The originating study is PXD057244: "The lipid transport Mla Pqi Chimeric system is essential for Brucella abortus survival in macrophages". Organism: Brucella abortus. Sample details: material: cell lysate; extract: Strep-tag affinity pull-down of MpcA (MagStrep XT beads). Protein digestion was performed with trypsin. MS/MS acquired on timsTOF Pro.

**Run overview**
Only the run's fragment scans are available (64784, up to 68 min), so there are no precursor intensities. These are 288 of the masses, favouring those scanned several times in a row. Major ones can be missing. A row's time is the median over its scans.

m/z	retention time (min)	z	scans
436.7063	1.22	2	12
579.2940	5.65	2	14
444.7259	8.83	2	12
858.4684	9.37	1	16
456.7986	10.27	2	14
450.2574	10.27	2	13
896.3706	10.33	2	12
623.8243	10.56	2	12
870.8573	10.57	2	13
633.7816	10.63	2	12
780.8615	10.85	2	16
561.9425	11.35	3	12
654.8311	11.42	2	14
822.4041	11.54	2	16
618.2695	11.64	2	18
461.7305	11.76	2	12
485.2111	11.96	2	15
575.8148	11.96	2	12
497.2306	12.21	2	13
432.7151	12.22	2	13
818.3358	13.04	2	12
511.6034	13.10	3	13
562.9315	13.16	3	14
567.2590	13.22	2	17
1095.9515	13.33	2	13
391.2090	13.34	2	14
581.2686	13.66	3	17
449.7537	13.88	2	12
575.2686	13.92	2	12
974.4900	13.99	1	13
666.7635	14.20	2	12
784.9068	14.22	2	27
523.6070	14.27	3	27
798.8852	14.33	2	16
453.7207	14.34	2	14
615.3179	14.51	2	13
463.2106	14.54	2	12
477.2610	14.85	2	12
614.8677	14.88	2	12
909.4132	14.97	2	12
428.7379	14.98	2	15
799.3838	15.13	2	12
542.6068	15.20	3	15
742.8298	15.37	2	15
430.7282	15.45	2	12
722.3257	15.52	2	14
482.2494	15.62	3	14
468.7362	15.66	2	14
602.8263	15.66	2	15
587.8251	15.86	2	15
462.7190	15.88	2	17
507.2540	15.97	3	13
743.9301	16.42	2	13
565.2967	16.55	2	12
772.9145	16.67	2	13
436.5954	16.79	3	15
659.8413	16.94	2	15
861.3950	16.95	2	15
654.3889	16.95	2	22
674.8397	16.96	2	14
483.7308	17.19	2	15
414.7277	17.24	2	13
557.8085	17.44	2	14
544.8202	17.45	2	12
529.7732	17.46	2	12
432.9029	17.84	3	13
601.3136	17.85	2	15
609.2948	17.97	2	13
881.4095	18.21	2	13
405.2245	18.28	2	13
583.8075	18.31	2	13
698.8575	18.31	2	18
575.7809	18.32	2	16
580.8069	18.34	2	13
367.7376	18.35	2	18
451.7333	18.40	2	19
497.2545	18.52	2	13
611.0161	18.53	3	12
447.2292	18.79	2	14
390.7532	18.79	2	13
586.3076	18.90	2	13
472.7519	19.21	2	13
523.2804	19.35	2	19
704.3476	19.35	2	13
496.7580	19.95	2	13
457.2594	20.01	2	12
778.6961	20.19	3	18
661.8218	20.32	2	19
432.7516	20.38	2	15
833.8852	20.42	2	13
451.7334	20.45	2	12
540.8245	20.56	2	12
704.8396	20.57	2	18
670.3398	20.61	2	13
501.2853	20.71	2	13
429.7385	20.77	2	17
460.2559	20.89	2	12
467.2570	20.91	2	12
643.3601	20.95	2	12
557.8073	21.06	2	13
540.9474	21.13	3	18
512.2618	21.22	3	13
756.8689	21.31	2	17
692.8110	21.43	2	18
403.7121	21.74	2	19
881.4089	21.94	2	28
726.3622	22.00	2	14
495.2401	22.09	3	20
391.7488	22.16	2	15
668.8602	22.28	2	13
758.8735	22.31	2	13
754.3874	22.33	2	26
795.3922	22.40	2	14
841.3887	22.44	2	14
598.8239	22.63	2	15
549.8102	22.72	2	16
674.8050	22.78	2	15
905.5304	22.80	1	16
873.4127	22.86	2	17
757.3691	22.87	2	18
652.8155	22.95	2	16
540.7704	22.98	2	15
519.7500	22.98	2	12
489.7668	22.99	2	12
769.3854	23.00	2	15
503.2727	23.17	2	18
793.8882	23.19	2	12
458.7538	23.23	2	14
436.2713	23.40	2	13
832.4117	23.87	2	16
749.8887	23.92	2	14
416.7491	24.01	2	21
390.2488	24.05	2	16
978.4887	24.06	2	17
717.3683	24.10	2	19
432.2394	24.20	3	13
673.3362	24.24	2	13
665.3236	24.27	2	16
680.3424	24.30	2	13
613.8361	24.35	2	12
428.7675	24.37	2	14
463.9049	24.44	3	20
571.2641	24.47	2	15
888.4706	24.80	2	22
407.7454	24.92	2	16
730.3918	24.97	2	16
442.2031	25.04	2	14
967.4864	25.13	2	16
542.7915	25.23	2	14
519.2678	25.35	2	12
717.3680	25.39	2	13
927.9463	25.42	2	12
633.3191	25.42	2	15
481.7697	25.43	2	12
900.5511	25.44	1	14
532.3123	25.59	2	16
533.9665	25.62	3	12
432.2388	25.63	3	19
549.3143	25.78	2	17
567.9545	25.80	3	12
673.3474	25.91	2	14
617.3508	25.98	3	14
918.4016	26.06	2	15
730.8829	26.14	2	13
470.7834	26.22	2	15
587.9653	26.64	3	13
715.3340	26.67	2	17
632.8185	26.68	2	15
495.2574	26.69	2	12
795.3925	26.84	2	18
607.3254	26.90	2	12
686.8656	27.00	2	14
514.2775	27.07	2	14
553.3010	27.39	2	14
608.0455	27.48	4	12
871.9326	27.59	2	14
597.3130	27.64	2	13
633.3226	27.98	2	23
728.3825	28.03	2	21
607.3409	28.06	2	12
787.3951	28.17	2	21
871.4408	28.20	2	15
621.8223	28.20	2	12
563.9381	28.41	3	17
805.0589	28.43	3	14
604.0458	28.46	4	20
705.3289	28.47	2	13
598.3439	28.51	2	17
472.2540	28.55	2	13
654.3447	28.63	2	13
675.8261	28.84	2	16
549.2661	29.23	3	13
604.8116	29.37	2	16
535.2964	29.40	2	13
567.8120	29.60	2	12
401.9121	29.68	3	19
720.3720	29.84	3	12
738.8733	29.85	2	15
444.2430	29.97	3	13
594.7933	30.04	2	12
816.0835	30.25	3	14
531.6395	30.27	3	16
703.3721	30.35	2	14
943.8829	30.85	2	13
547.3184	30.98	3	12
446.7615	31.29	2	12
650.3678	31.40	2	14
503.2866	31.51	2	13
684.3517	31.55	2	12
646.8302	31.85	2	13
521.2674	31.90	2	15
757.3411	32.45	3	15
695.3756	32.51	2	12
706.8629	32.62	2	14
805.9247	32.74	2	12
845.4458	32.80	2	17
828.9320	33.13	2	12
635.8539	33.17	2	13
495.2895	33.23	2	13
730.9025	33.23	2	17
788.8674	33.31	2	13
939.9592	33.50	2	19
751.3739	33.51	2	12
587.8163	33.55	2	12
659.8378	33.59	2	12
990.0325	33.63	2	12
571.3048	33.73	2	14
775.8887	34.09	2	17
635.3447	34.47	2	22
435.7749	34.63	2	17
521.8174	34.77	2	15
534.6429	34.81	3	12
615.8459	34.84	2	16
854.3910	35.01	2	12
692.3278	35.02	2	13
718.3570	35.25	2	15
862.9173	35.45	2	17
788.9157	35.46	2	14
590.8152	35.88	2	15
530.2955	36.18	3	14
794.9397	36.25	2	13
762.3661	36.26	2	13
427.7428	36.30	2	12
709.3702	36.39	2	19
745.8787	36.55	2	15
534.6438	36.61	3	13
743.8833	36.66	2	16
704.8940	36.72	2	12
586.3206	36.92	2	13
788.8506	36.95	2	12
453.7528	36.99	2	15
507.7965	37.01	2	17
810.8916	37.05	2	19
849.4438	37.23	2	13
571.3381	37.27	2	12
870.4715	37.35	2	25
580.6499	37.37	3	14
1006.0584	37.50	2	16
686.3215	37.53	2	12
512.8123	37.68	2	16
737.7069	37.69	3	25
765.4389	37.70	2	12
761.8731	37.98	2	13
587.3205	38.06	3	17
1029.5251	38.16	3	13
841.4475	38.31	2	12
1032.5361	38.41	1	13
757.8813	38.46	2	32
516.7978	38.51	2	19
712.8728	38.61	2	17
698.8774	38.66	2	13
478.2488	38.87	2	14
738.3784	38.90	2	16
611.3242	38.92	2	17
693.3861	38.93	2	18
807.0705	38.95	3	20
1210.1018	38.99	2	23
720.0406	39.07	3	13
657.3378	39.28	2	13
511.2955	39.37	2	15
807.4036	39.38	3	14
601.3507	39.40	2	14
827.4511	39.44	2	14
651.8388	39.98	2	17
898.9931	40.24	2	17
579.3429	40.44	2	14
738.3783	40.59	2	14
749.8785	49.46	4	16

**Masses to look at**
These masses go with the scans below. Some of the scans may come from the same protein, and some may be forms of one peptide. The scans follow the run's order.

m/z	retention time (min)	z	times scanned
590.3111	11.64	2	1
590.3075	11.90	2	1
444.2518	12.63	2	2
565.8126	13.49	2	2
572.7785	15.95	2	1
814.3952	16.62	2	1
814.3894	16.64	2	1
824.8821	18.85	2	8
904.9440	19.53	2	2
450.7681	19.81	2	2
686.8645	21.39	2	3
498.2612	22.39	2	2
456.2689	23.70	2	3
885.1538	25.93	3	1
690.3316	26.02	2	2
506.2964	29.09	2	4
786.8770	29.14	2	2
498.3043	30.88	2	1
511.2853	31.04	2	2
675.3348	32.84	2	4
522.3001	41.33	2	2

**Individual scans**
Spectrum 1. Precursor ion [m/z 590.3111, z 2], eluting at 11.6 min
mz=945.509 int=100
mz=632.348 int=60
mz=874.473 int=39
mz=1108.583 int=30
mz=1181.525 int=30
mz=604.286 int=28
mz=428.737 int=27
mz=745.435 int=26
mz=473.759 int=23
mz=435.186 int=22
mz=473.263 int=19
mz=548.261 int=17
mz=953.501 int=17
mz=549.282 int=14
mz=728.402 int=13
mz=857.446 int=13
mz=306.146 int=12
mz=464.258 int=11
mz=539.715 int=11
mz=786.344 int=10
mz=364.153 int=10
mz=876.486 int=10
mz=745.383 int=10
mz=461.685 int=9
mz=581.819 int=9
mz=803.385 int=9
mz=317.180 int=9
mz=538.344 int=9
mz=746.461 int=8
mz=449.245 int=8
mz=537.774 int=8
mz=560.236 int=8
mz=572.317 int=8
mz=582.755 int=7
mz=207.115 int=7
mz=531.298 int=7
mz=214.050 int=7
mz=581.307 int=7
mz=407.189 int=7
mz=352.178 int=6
Peak assignments: y(4)+ = 531.30, y(5)+ = 632.35, y(6)+ = 745.44, y(7)+ = 874.47, y(8)+ = 945.51, y(8)++ = 473.26, y(9)+ = 1108.58, b(3)+ = 306.15, b(4)+ = 435.19, b(5)+ = 548.26, y(6)-NH3+ = 728.40, y(7)-NH3+ = 857.45, y(7)-H2O++ = 428.74, y(8)-H2O++ = 464.26, a(2)+ = 207.12, a(4)+ = 407.19, precursor-H2O++ = 581.31, internal-YAE = 364.15
Best hit: AYAELTNNKR, probability 0.99

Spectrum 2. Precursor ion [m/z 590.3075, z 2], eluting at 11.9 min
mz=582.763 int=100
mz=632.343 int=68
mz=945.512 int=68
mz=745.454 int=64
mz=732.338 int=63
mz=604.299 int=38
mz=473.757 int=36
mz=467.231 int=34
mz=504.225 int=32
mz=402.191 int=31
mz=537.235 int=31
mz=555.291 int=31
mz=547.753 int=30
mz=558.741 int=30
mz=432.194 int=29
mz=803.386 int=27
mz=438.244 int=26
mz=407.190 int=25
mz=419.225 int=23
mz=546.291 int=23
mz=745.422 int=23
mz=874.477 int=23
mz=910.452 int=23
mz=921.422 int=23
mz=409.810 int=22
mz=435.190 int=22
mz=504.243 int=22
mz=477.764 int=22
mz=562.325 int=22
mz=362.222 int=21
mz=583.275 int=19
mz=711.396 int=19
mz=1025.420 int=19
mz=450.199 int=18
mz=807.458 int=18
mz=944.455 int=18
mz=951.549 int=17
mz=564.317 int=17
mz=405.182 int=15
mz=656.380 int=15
Same precursor as scan 1 and at about the same time. Recurring here: that scan's b(4)+, y(5)+, y(6)+, y(7)+ and y(8)+.
Peak assignments: y(5)+ = 632.34, y(6)+ = 745.42, y(7)+ = 874.48, y(8)+ = 945.51, b(4)+ = 435.19, a(4)+ = 407.19
Best hit: AYAELTNNKR, probability 0.90

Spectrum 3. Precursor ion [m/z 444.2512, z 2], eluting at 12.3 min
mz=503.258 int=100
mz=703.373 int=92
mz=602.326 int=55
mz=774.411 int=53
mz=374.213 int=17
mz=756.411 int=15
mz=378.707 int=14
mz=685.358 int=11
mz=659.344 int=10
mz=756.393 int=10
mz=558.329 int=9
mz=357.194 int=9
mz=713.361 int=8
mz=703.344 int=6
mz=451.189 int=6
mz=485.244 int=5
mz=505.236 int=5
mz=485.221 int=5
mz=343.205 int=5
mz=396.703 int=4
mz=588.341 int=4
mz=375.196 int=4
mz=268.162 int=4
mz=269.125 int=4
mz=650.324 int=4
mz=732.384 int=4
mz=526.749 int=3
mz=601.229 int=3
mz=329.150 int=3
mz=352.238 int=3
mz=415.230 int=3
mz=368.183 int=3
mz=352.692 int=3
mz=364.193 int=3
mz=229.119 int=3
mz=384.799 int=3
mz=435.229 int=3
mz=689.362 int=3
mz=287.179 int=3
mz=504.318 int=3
Peak assignments: y(3)+ = 374.21, y(4)+ = 503.26, y(5)+ = 602.33, y(6)+ = 703.37, y(7)+ = 774.41, y(4)-H2O+ = 485.24, y(6)-H2O+ = 685.36, y(7)-H2O+ = 756.39, y(7)-H2O++ = 378.71, b(3)-H2O+ = 268.16, internal-VE = 229.12
Best hit: LATVEAQR, probability 0.99

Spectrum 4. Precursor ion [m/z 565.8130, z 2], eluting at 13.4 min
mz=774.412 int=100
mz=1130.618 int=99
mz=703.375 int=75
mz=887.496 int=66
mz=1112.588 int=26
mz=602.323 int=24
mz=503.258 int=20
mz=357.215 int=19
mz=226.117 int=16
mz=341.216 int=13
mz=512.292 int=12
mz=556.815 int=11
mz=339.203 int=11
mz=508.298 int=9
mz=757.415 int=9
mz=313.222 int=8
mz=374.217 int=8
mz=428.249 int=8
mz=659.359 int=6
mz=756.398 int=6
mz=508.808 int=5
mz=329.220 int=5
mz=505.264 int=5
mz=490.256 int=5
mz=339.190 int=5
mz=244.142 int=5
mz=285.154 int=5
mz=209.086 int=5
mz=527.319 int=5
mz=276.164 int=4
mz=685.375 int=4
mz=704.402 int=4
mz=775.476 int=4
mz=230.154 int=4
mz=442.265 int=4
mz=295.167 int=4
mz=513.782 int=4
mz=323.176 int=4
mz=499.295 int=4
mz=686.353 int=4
Relative to scan 3, this peptide measures about 243.12 Da heavier. The peaks in common include that scan's y(3)+, y(4)+, y(5)+, y(6)+ and y(7)+.
Peak assignments: y(3)+ = 374.22, y(4)+ = 503.26, y(5)+ = 602.32, y(6)+ = 703.38, y(7)+ = 774.41, y(8)+ = 887.50, y(9)++ = 508.30, b(3)+ = 357.22, b(4)+ = 428.25, b(7)+ = 757.42, y(6)-NH3+ = 686.35, y(7)-H2O+ = 756.40, y(9)-H2O++ = 499.30, b(2)-H2O+ = 226.12, b(3)-H2O+ = 339.20, a(3)+ = 329.22, precursor-H2O++ = 556.82, precursor+ = 1130.62, internal-KLA = 313.22
Best hit: DKLATVEAQR, probability 0.99

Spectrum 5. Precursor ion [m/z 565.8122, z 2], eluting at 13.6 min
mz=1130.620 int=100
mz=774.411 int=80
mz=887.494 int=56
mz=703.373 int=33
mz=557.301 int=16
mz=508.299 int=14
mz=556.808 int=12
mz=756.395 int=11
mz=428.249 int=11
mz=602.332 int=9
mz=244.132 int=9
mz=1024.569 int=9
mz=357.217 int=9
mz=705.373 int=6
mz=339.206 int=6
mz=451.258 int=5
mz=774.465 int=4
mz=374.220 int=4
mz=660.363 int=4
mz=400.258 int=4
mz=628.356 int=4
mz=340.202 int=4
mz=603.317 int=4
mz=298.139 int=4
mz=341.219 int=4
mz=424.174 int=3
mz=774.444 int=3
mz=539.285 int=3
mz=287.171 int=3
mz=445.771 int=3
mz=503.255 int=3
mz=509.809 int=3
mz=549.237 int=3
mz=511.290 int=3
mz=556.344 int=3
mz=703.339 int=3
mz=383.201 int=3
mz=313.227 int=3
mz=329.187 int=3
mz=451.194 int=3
Same precursor as scan 4 and at about the same time. Shared peaks include that scan's b(4)+, y(3)+, y(4)+, y(5)+, y(6)+, y(7)+, y(8)+ and y(9)++.
Peak assignments: y(3)+ = 374.22, y(4)+ = 503.26, y(5)+ = 602.33, y(6)+ = 703.37, y(7)+ = 774.41, y(8)+ = 887.49, y(9)++ = 508.30, b(2)+ = 244.13, b(3)+ = 357.22, b(4)+ = 428.25, b(6)+ = 628.36, y(7)-H2O+ = 756.40, b(3)-H2O+ = 339.21, b(5)-H2O+ = 511.29, a(4)+ = 400.26, precursor-H2O++ = 556.81, precursor-NH3++ = 557.30, precursor+ = 1130.62
Best hit: DKLATVEAQR, probability 0.99

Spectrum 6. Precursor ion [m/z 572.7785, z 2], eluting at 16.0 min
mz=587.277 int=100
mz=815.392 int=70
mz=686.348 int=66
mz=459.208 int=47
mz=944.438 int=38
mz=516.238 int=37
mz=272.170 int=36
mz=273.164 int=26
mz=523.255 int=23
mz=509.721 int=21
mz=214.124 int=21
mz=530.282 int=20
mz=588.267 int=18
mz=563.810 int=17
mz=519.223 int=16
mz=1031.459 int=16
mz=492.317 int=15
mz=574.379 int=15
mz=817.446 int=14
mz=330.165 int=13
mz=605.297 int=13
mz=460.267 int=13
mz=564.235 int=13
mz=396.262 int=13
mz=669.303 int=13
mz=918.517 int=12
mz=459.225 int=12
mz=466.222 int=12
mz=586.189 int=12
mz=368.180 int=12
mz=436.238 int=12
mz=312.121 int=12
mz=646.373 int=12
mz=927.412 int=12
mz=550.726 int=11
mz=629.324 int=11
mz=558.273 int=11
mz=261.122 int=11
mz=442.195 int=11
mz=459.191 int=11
Peak assignments: y(2)+ = 272.17, y(4)+ = 516.24, y(5)+ = 587.28, y(6)+ = 686.35, y(7)+ = 815.39, y(8)+ = 944.44, y(9)+ = 1031.46, b(3)+ = 330.17, b(4)+ = 459.21, b(5)+ = 558.27, b(6)+ = 629.32, y(8)-NH3+ = 927.41, a(5)+ = 530.28
Best hit: LSEEVAEDPR, probability 0.99

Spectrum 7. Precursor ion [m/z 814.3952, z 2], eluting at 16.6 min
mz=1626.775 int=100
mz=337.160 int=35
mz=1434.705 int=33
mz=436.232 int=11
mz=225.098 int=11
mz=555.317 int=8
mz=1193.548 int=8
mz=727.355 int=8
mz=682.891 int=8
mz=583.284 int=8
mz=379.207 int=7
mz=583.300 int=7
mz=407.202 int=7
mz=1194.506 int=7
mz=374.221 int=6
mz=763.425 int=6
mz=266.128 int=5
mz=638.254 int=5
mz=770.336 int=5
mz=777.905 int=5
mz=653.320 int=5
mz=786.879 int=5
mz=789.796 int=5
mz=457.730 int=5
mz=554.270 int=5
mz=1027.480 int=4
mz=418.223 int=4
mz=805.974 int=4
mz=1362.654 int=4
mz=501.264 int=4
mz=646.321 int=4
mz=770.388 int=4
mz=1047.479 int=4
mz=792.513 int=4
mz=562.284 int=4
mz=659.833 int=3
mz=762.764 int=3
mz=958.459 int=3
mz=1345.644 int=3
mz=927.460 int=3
Peak assignments: y(4)+ = 374.22, y(6)+ = 562.28, y(10)+ = 958.46, y(13)++ = 646.32, y(14)+ = 1362.65, b(3)+ = 266.13, b(4)+ = 337.16, b(5)+ = 436.23, b(6)+ = 583.30, b(8)+ = 727.36, y(11)-H2O+ = 1027.48, y(14)-NH3+ = 1345.64, b(5)-H2O+ = 418.22
Best hit: GHAAVFSGAMHSTGAAR, probability 0.98

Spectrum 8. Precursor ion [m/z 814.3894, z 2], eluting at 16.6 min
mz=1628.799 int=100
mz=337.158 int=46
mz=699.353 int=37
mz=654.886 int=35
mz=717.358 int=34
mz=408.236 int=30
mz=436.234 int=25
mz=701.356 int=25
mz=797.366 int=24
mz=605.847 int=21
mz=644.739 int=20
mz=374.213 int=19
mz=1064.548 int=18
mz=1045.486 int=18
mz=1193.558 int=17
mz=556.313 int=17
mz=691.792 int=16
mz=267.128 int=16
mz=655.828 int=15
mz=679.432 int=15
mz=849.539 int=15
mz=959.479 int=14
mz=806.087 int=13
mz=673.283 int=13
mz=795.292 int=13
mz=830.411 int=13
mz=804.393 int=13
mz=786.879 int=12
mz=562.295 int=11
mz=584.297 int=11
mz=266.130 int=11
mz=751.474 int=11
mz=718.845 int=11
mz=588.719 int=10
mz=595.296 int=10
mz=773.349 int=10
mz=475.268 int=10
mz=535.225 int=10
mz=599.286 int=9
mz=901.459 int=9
The same precursor as scan 7 and at about the same time. The peaks in common include scan 7's b(4)+, b(5)+, y(4)+ and y(6)+.
Peak assignments: y(4)+ = 374.21, y(5)+ = 475.27, y(6)+ = 562.30, y(7)+ = 699.35, y(11)+ = 1045.49, y(15)++ = 717.36, b(4)+ = 337.16, b(5)+ = 436.23, a(5)+ = 408.24
Best hit: GHAAVFSGAMHSTGAAR, probability 0.99

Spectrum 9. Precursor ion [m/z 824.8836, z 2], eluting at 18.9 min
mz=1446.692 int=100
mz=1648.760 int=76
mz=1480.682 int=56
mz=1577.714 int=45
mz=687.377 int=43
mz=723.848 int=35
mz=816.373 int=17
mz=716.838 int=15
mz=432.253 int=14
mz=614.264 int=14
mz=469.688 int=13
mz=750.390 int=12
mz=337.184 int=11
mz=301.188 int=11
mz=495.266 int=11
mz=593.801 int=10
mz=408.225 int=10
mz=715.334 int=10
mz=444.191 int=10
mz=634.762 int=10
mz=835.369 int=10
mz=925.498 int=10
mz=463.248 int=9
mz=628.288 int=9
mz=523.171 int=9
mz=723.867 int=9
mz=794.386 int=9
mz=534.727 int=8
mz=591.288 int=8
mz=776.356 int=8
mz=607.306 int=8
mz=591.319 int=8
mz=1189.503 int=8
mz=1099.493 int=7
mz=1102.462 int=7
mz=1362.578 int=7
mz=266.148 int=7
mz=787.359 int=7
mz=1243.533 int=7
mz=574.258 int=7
Peak assignments: y(15)+ = 1480.68, y(16)+ = 1577.71, b(3)+ = 266.15, b(4)+ = 337.18, b(5)+ = 408.23, b(6)+ = 495.27, b(8)-H2O+ = 591.29, precursor-NH3++ = 816.37, precursor+ = 1648.76
Best hit: APPAASGGDDYNASSIR, probability 0.90

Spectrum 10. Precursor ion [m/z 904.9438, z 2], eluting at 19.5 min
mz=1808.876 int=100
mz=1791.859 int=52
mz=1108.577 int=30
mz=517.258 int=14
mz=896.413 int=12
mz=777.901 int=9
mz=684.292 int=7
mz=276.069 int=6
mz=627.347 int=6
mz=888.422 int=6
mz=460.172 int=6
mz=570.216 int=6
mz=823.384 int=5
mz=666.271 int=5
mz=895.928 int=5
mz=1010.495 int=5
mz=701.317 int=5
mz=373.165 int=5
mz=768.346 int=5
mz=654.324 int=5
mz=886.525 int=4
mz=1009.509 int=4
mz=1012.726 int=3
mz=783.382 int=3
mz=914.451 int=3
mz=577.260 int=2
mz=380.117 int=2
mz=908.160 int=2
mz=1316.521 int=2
Peak assignments: y(9)+ = 1009.51, y(10)+ = 1108.58, b(7)+ = 701.32, b(7)-NH3+ = 684.29, precursor-H2O++ = 895.93, precursor-NH3++ = 896.41, precursor+ = 1808.88
Best hit: ELTNGEGVDVVYDSVGR, probability 0.30

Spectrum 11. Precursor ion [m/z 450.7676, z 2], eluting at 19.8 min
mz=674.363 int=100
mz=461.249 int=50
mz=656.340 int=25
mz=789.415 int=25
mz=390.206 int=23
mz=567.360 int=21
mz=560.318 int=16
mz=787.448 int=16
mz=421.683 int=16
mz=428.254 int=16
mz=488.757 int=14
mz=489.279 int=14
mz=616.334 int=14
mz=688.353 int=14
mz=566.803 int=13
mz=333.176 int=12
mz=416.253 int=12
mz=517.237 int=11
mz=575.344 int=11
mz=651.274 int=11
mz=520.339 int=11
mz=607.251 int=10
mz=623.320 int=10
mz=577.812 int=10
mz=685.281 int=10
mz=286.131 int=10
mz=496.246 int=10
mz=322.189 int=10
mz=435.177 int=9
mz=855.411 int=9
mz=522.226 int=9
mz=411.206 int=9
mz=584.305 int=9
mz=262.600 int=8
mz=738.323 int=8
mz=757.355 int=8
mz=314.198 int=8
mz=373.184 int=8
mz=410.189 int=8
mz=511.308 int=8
Peak assignments: y(4)+ = 390.21, y(5)+ = 461.25, y(6)+ = 560.32, y(7)+ = 674.36, y(8)+ = 787.45, y(4)-NH3+ = 373.18
Best hit: ILNVASAGR, probability 0.99

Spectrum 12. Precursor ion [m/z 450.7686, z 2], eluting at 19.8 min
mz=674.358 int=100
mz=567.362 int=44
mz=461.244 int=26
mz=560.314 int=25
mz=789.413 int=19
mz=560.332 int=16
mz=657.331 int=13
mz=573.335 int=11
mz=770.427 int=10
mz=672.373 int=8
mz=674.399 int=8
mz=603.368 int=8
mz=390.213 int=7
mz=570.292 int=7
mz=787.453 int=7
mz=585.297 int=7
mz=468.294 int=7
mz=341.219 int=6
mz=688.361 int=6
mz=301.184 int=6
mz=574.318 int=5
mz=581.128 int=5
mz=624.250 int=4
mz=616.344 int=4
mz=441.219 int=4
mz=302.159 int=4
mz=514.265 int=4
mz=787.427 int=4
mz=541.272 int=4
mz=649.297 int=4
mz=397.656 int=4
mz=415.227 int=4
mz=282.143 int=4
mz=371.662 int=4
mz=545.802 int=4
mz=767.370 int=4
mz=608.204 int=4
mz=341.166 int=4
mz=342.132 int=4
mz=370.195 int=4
The same precursor as scan 11 and at about the same time. Recurring here: that scan's y(4)+, y(5)+, y(6)+, y(7)+ and y(8)+.
Peak assignments: y(4)+ = 390.21, y(5)+ = 461.24, y(6)+ = 560.31, y(7)+ = 674.36, y(8)+ = 787.45, b(3)+ = 341.22, y(7)-NH3+ = 657.33, y(8)-NH3+ = 770.43
Best hit: ILNVASAGR, probability 0.99

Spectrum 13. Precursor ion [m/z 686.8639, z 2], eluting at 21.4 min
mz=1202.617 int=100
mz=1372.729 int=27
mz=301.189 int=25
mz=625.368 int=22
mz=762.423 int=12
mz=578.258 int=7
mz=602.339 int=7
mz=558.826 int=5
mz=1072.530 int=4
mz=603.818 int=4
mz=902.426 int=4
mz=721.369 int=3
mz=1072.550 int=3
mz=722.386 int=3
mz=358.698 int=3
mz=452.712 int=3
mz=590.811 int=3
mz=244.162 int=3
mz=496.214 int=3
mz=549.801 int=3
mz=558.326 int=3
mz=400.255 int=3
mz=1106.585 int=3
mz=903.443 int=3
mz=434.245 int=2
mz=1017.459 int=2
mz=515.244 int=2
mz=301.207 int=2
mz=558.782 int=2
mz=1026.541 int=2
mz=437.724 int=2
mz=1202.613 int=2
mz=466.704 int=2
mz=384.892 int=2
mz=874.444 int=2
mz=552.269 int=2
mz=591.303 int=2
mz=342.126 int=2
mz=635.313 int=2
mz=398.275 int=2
Peak assignments: y(3)+ = 301.19, y(4)+ = 400.26, y(6)+ = 625.37, y(7)+ = 762.42, y(11)+ = 1202.62, b(10)+ = 1072.55, y(8)-NH3+ = 874.44, y(8)-NH3++ = 437.72, precursor+ = 1372.73, internal-PVDEH = 578.26
Best hit: GIPVDEHPQVPGK, probability 0.90

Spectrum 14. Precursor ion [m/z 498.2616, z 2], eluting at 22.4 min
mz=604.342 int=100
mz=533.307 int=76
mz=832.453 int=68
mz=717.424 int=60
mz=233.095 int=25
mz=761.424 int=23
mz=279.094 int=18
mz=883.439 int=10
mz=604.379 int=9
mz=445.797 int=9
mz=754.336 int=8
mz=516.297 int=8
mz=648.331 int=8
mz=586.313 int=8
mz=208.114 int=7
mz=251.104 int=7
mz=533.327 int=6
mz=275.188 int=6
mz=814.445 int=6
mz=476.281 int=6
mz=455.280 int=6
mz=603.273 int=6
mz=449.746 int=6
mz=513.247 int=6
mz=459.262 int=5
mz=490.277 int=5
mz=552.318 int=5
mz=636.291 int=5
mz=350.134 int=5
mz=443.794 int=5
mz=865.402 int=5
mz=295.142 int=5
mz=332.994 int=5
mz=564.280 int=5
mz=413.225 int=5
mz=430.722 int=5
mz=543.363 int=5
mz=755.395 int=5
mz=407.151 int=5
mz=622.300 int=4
Peak assignments: y(6)+ = 604.34, y(7)+ = 717.42, b(2)+ = 279.09, y(6)-H2O+ = 586.31, a(2)+ = 251.10
Best hit: DYLEASLGK, probability 0.55

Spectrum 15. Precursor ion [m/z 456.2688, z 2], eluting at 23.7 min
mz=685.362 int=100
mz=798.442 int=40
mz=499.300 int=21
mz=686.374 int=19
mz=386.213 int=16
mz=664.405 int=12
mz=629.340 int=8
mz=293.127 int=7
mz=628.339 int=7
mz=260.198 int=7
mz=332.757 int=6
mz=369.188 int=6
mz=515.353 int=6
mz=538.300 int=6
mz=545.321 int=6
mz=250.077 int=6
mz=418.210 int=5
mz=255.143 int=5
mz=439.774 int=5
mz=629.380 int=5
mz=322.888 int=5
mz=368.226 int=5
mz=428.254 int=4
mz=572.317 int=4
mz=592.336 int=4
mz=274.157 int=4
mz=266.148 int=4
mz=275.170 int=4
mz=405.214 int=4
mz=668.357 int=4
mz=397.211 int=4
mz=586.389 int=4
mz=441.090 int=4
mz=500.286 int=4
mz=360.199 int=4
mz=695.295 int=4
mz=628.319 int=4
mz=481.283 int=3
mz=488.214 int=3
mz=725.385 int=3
Peak assignments: y(3)+ = 386.21, y(4)+ = 499.30, y(5)+ = 628.34, y(6)+ = 685.36, y(7)+ = 798.44, y(2)-NH3+ = 255.14, y(3)-NH3+ = 369.19, y(4)-H2O+ = 481.28
Best hit: ILGEINPR, probability 0.99

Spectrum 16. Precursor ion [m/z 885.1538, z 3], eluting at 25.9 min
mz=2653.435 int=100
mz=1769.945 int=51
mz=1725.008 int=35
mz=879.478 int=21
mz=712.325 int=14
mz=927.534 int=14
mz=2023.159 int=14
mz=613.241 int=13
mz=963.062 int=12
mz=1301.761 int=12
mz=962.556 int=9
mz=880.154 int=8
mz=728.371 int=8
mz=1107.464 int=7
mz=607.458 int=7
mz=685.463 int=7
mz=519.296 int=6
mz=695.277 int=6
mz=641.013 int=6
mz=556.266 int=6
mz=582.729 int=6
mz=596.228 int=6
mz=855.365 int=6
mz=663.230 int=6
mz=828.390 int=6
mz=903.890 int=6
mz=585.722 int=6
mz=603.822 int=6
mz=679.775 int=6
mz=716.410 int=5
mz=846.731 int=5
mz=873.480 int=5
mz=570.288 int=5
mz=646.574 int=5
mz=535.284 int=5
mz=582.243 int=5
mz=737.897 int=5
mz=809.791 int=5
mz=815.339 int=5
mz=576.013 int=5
Peak assignments: y(14)+ = 1301.76, y(18)+ = 1725.01, y(20)++ = 962.56, y(21)+ = 2023.16, b(7)-H2O+ = 712.33, precursor-NH3+++ = 879.48, precursor+ = 2653.44, y(20)++ isotope = 963.06
Best hit: QTGENTVAQPVVQPAPSAPKPVPAAAK, probability 0.60

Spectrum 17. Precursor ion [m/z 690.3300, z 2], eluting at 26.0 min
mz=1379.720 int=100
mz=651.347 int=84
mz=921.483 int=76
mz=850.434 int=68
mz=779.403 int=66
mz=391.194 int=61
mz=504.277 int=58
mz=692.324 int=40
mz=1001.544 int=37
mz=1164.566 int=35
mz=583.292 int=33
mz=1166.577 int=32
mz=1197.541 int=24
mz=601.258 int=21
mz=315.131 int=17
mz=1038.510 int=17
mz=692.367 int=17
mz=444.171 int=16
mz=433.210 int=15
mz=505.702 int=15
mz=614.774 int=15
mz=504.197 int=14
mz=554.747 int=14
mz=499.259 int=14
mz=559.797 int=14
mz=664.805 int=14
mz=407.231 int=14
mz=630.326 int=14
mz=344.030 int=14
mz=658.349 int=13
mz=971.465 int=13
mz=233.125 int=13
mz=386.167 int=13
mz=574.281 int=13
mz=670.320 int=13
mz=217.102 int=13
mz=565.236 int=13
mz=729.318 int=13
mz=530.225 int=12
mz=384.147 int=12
Peak assignments: y(3)+ = 391.19, y(4)+ = 504.28, y(5)+ = 651.35, y(6)+ = 779.40, y(7)+ = 850.43, y(8)+ = 921.48, y(10)+ = 1164.57, b(5)+ = 530.23, b(6)+ = 601.26, b(7)+ = 729.32, y(10)-NH3++ = 574.28, b(9)-H2O+ = 971.47, internal-QDA = 315.13, internal-QDAA = 386.17
Best hit: SQQDAAQFITDR, probability 0.99

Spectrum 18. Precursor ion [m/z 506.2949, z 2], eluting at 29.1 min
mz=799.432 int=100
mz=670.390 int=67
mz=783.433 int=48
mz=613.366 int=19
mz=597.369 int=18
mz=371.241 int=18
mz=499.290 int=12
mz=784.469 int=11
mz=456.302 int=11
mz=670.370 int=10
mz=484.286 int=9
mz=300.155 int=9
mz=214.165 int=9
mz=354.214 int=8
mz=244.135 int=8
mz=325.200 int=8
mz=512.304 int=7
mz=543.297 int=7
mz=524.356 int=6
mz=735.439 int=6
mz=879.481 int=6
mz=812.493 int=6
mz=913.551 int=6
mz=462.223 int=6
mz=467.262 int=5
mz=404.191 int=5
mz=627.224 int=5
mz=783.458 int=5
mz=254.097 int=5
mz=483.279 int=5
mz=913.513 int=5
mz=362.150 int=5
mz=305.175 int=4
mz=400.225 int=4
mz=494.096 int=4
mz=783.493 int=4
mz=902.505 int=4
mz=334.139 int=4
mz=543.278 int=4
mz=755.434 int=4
Peak assignments: y(3)+ = 371.24, y(5)+ = 613.37, y(6)+ = 670.39, y(7)+ = 799.43, y(7)++ = 400.23, b(5)+ = 512.30, y(3)-NH3+ = 354.21, internal-LEG = 300.16
Best hit: VLEGLEPVR, probability 0.99

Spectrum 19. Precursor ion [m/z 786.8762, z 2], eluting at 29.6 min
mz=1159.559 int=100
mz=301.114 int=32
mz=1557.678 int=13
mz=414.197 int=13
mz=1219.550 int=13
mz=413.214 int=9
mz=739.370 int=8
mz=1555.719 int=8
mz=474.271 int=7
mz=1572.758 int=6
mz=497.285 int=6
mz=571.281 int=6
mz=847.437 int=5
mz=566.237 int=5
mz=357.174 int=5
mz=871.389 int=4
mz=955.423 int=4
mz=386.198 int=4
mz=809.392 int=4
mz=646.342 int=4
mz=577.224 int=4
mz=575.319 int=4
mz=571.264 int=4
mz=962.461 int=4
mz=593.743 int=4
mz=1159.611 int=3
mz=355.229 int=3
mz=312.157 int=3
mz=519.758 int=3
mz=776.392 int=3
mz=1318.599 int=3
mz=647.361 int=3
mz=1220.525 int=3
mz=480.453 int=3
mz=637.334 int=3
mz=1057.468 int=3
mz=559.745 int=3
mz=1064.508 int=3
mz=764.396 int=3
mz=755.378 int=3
Peak assignments: nothing assigned
Best hit: unassigned

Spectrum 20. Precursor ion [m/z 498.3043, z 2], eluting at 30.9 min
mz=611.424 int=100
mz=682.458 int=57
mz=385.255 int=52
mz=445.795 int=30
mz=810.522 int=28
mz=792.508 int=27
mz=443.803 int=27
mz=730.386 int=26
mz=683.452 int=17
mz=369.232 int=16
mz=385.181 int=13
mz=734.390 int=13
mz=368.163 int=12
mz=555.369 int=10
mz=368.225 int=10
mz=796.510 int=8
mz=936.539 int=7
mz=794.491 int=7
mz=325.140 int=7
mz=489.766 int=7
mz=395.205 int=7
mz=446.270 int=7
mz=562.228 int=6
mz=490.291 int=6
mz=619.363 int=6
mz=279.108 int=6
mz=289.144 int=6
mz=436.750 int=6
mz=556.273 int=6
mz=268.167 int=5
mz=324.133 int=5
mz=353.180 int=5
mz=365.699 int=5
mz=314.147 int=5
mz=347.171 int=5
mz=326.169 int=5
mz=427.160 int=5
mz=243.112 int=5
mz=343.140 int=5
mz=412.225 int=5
Peak assignments: y(3)+ = 385.26, y(5)+ = 611.42, y(6)+ = 682.46, y(7)+ = 810.52, b(3)+ = 314.15, b(4)+ = 385.18, y(3)-NH3+ = 368.23
Best hit: ANQAILPLR, probability 0.99

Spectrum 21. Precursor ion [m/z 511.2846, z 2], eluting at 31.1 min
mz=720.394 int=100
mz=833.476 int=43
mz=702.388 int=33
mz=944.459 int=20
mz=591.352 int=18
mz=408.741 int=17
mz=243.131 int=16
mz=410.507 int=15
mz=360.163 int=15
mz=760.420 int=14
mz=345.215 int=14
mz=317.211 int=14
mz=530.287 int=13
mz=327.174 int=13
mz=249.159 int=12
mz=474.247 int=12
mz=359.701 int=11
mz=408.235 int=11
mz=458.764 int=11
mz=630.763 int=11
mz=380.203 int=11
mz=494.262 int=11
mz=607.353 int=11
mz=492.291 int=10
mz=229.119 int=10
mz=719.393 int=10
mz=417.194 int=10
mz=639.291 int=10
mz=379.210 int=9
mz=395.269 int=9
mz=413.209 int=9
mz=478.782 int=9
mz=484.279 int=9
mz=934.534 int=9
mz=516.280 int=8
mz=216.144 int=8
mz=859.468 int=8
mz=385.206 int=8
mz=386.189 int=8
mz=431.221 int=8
Peak assignments: y(3)+ = 379.21, y(4)+ = 492.29, y(5)+ = 591.35, y(6)+ = 720.39, y(7)+ = 833.48, y(8)+ = 934.53, b(4)+ = 431.22, b(5)+ = 530.29, y(6)-H2O+ = 702.39, y(7)-H2O++ = 408.24, y(7)-NH3++ = 408.74, y(8)-H2O++ = 458.76, b(4)-H2O+ = 413.21, internal-EV = 229.12
Best hit: STLEVIMTK, probability 0.99

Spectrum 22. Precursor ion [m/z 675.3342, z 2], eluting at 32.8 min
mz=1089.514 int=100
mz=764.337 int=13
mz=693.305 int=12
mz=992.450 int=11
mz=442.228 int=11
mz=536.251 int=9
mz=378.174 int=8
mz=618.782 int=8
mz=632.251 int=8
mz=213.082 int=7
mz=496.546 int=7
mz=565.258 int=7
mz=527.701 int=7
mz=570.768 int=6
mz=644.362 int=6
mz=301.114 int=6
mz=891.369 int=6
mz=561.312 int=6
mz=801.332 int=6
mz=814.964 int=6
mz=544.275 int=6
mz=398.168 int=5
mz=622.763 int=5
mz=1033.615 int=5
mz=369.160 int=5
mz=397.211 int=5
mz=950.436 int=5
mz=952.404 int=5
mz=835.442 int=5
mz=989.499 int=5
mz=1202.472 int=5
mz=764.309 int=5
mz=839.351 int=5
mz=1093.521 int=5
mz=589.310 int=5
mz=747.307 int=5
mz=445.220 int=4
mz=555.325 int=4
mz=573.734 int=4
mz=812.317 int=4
Peak assignments: y(6)+ = 693.31, y(7)+ = 764.34, y(9)+ = 992.45, y(10)+ = 1089.51, y(11)++ = 618.78, y(7)-NH3+ = 747.31, y(10)-H2O++ = 536.25
Best hit: LFPDIAEDNTSK, probability 0.90

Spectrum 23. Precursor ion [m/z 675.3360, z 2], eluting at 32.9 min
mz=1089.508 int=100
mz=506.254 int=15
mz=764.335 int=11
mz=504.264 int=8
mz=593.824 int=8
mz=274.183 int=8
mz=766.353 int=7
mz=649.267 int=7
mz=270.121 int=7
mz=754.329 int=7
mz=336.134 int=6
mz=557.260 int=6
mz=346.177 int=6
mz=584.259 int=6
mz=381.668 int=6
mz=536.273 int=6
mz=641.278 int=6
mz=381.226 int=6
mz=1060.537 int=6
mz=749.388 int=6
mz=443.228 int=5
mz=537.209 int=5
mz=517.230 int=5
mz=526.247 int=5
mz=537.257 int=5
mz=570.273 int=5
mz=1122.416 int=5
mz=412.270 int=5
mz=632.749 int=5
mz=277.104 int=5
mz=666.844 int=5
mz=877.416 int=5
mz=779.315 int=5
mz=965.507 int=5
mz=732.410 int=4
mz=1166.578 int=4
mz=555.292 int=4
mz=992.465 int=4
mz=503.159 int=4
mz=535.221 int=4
The same precursor as scan 22 and at about the same time. The peaks in common include scan 22's y(7)+, y(9)+ and y(10)+.
Peak assignments: y(7)+ = 764.34, y(8)+ = 877.42, y(9)+ = 992.47, y(10)+ = 1089.51, internal-PDIAE = 526.25, internal-PDIAED = 641.28
Best hit: LFPDIAEDNTSK, probability 0.90

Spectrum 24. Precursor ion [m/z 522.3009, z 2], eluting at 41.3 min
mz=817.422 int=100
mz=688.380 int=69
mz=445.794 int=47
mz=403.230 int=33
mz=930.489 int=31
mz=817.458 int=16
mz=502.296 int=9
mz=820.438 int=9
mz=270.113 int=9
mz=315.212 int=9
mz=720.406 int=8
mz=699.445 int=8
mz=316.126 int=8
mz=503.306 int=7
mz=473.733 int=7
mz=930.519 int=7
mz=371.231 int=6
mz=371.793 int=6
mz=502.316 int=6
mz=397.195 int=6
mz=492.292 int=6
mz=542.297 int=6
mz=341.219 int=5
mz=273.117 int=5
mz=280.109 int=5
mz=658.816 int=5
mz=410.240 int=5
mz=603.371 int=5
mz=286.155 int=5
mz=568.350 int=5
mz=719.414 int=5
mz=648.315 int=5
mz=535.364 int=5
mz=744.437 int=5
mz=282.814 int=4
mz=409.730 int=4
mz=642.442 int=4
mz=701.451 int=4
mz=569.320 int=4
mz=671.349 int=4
Peak assignments: y(3)+ = 403.23, y(4)+ = 502.30, y(5)+ = 688.38, y(6)+ = 817.42, b(4)+ = 542.30, y(2)-NH3+ = 273.12, y(5)-NH3+ = 671.35, internal-WV = 286.16
Best hit: LLEWVIDR, probability 0.99

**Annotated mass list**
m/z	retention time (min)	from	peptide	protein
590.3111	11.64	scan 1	AYAELTNNKR	parE
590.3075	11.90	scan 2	AYAELTNNKR	parE
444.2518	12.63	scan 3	LATVEAQR	parE
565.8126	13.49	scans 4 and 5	DKLATVEAQR	parE
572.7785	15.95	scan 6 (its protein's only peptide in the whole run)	LSEEVAEDPR	nadD (rests on one peptide)
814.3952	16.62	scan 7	GHAAVFSGAMHSTGAAR	nnrE
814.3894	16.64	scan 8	GHAAVFSGAMHSTGAAR	nnrE
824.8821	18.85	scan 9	APPAASGGDDYNASSIR	parE
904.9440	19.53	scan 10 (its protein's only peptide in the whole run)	ELTNGEGVDVVYDSVGR (only a guess)	qor, if the peptide is right (rests on one peptide)
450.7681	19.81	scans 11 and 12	ILNVASAGR	parE
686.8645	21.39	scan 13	GIPVDEHPQVPGK	parE
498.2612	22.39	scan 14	DYLEASLGK (uncertain)	parE, if the peptide is right
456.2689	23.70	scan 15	ILGEINPR	nnrE
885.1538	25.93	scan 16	QTGENTVAQPVVQPAPSAPKPVPAAAK (uncertain)	parE, if the peptide is right
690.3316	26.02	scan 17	SQQDAAQFITDR	nnrE
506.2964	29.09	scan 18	VLEGLEPVR	parE
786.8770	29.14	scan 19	unlabelled	-
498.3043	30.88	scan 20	ANQAILPLR	parE
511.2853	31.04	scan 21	STLEVIMTK	parE
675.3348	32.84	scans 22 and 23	LFPDIAEDNTSK	nnrE
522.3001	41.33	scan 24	LLEWVIDR	parE

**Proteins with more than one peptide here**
- Scans 1, 2, 3, 4, 5, 9, 11, 12, 13, 18, 20, 21 and 24: 10 peptides of DNA topoisomerase 4 subunit B (parE, Q577Z0). These scans cover residues 50-75, 131-152, 360-369, 401-410, 434-441, 501-509 and 512-520 of its 699 residues. Scans 14 and 16 may belong here too.
- Scans 7, 8, 15, 17, 22 and 23: 4 peptides of Bifunctional NAD(P)H-hydrate repair enzyme (nnrE, Q57DC3). These scans cover residues 206-213, 239-255, 295-306 and 384-395 of its 501 residues.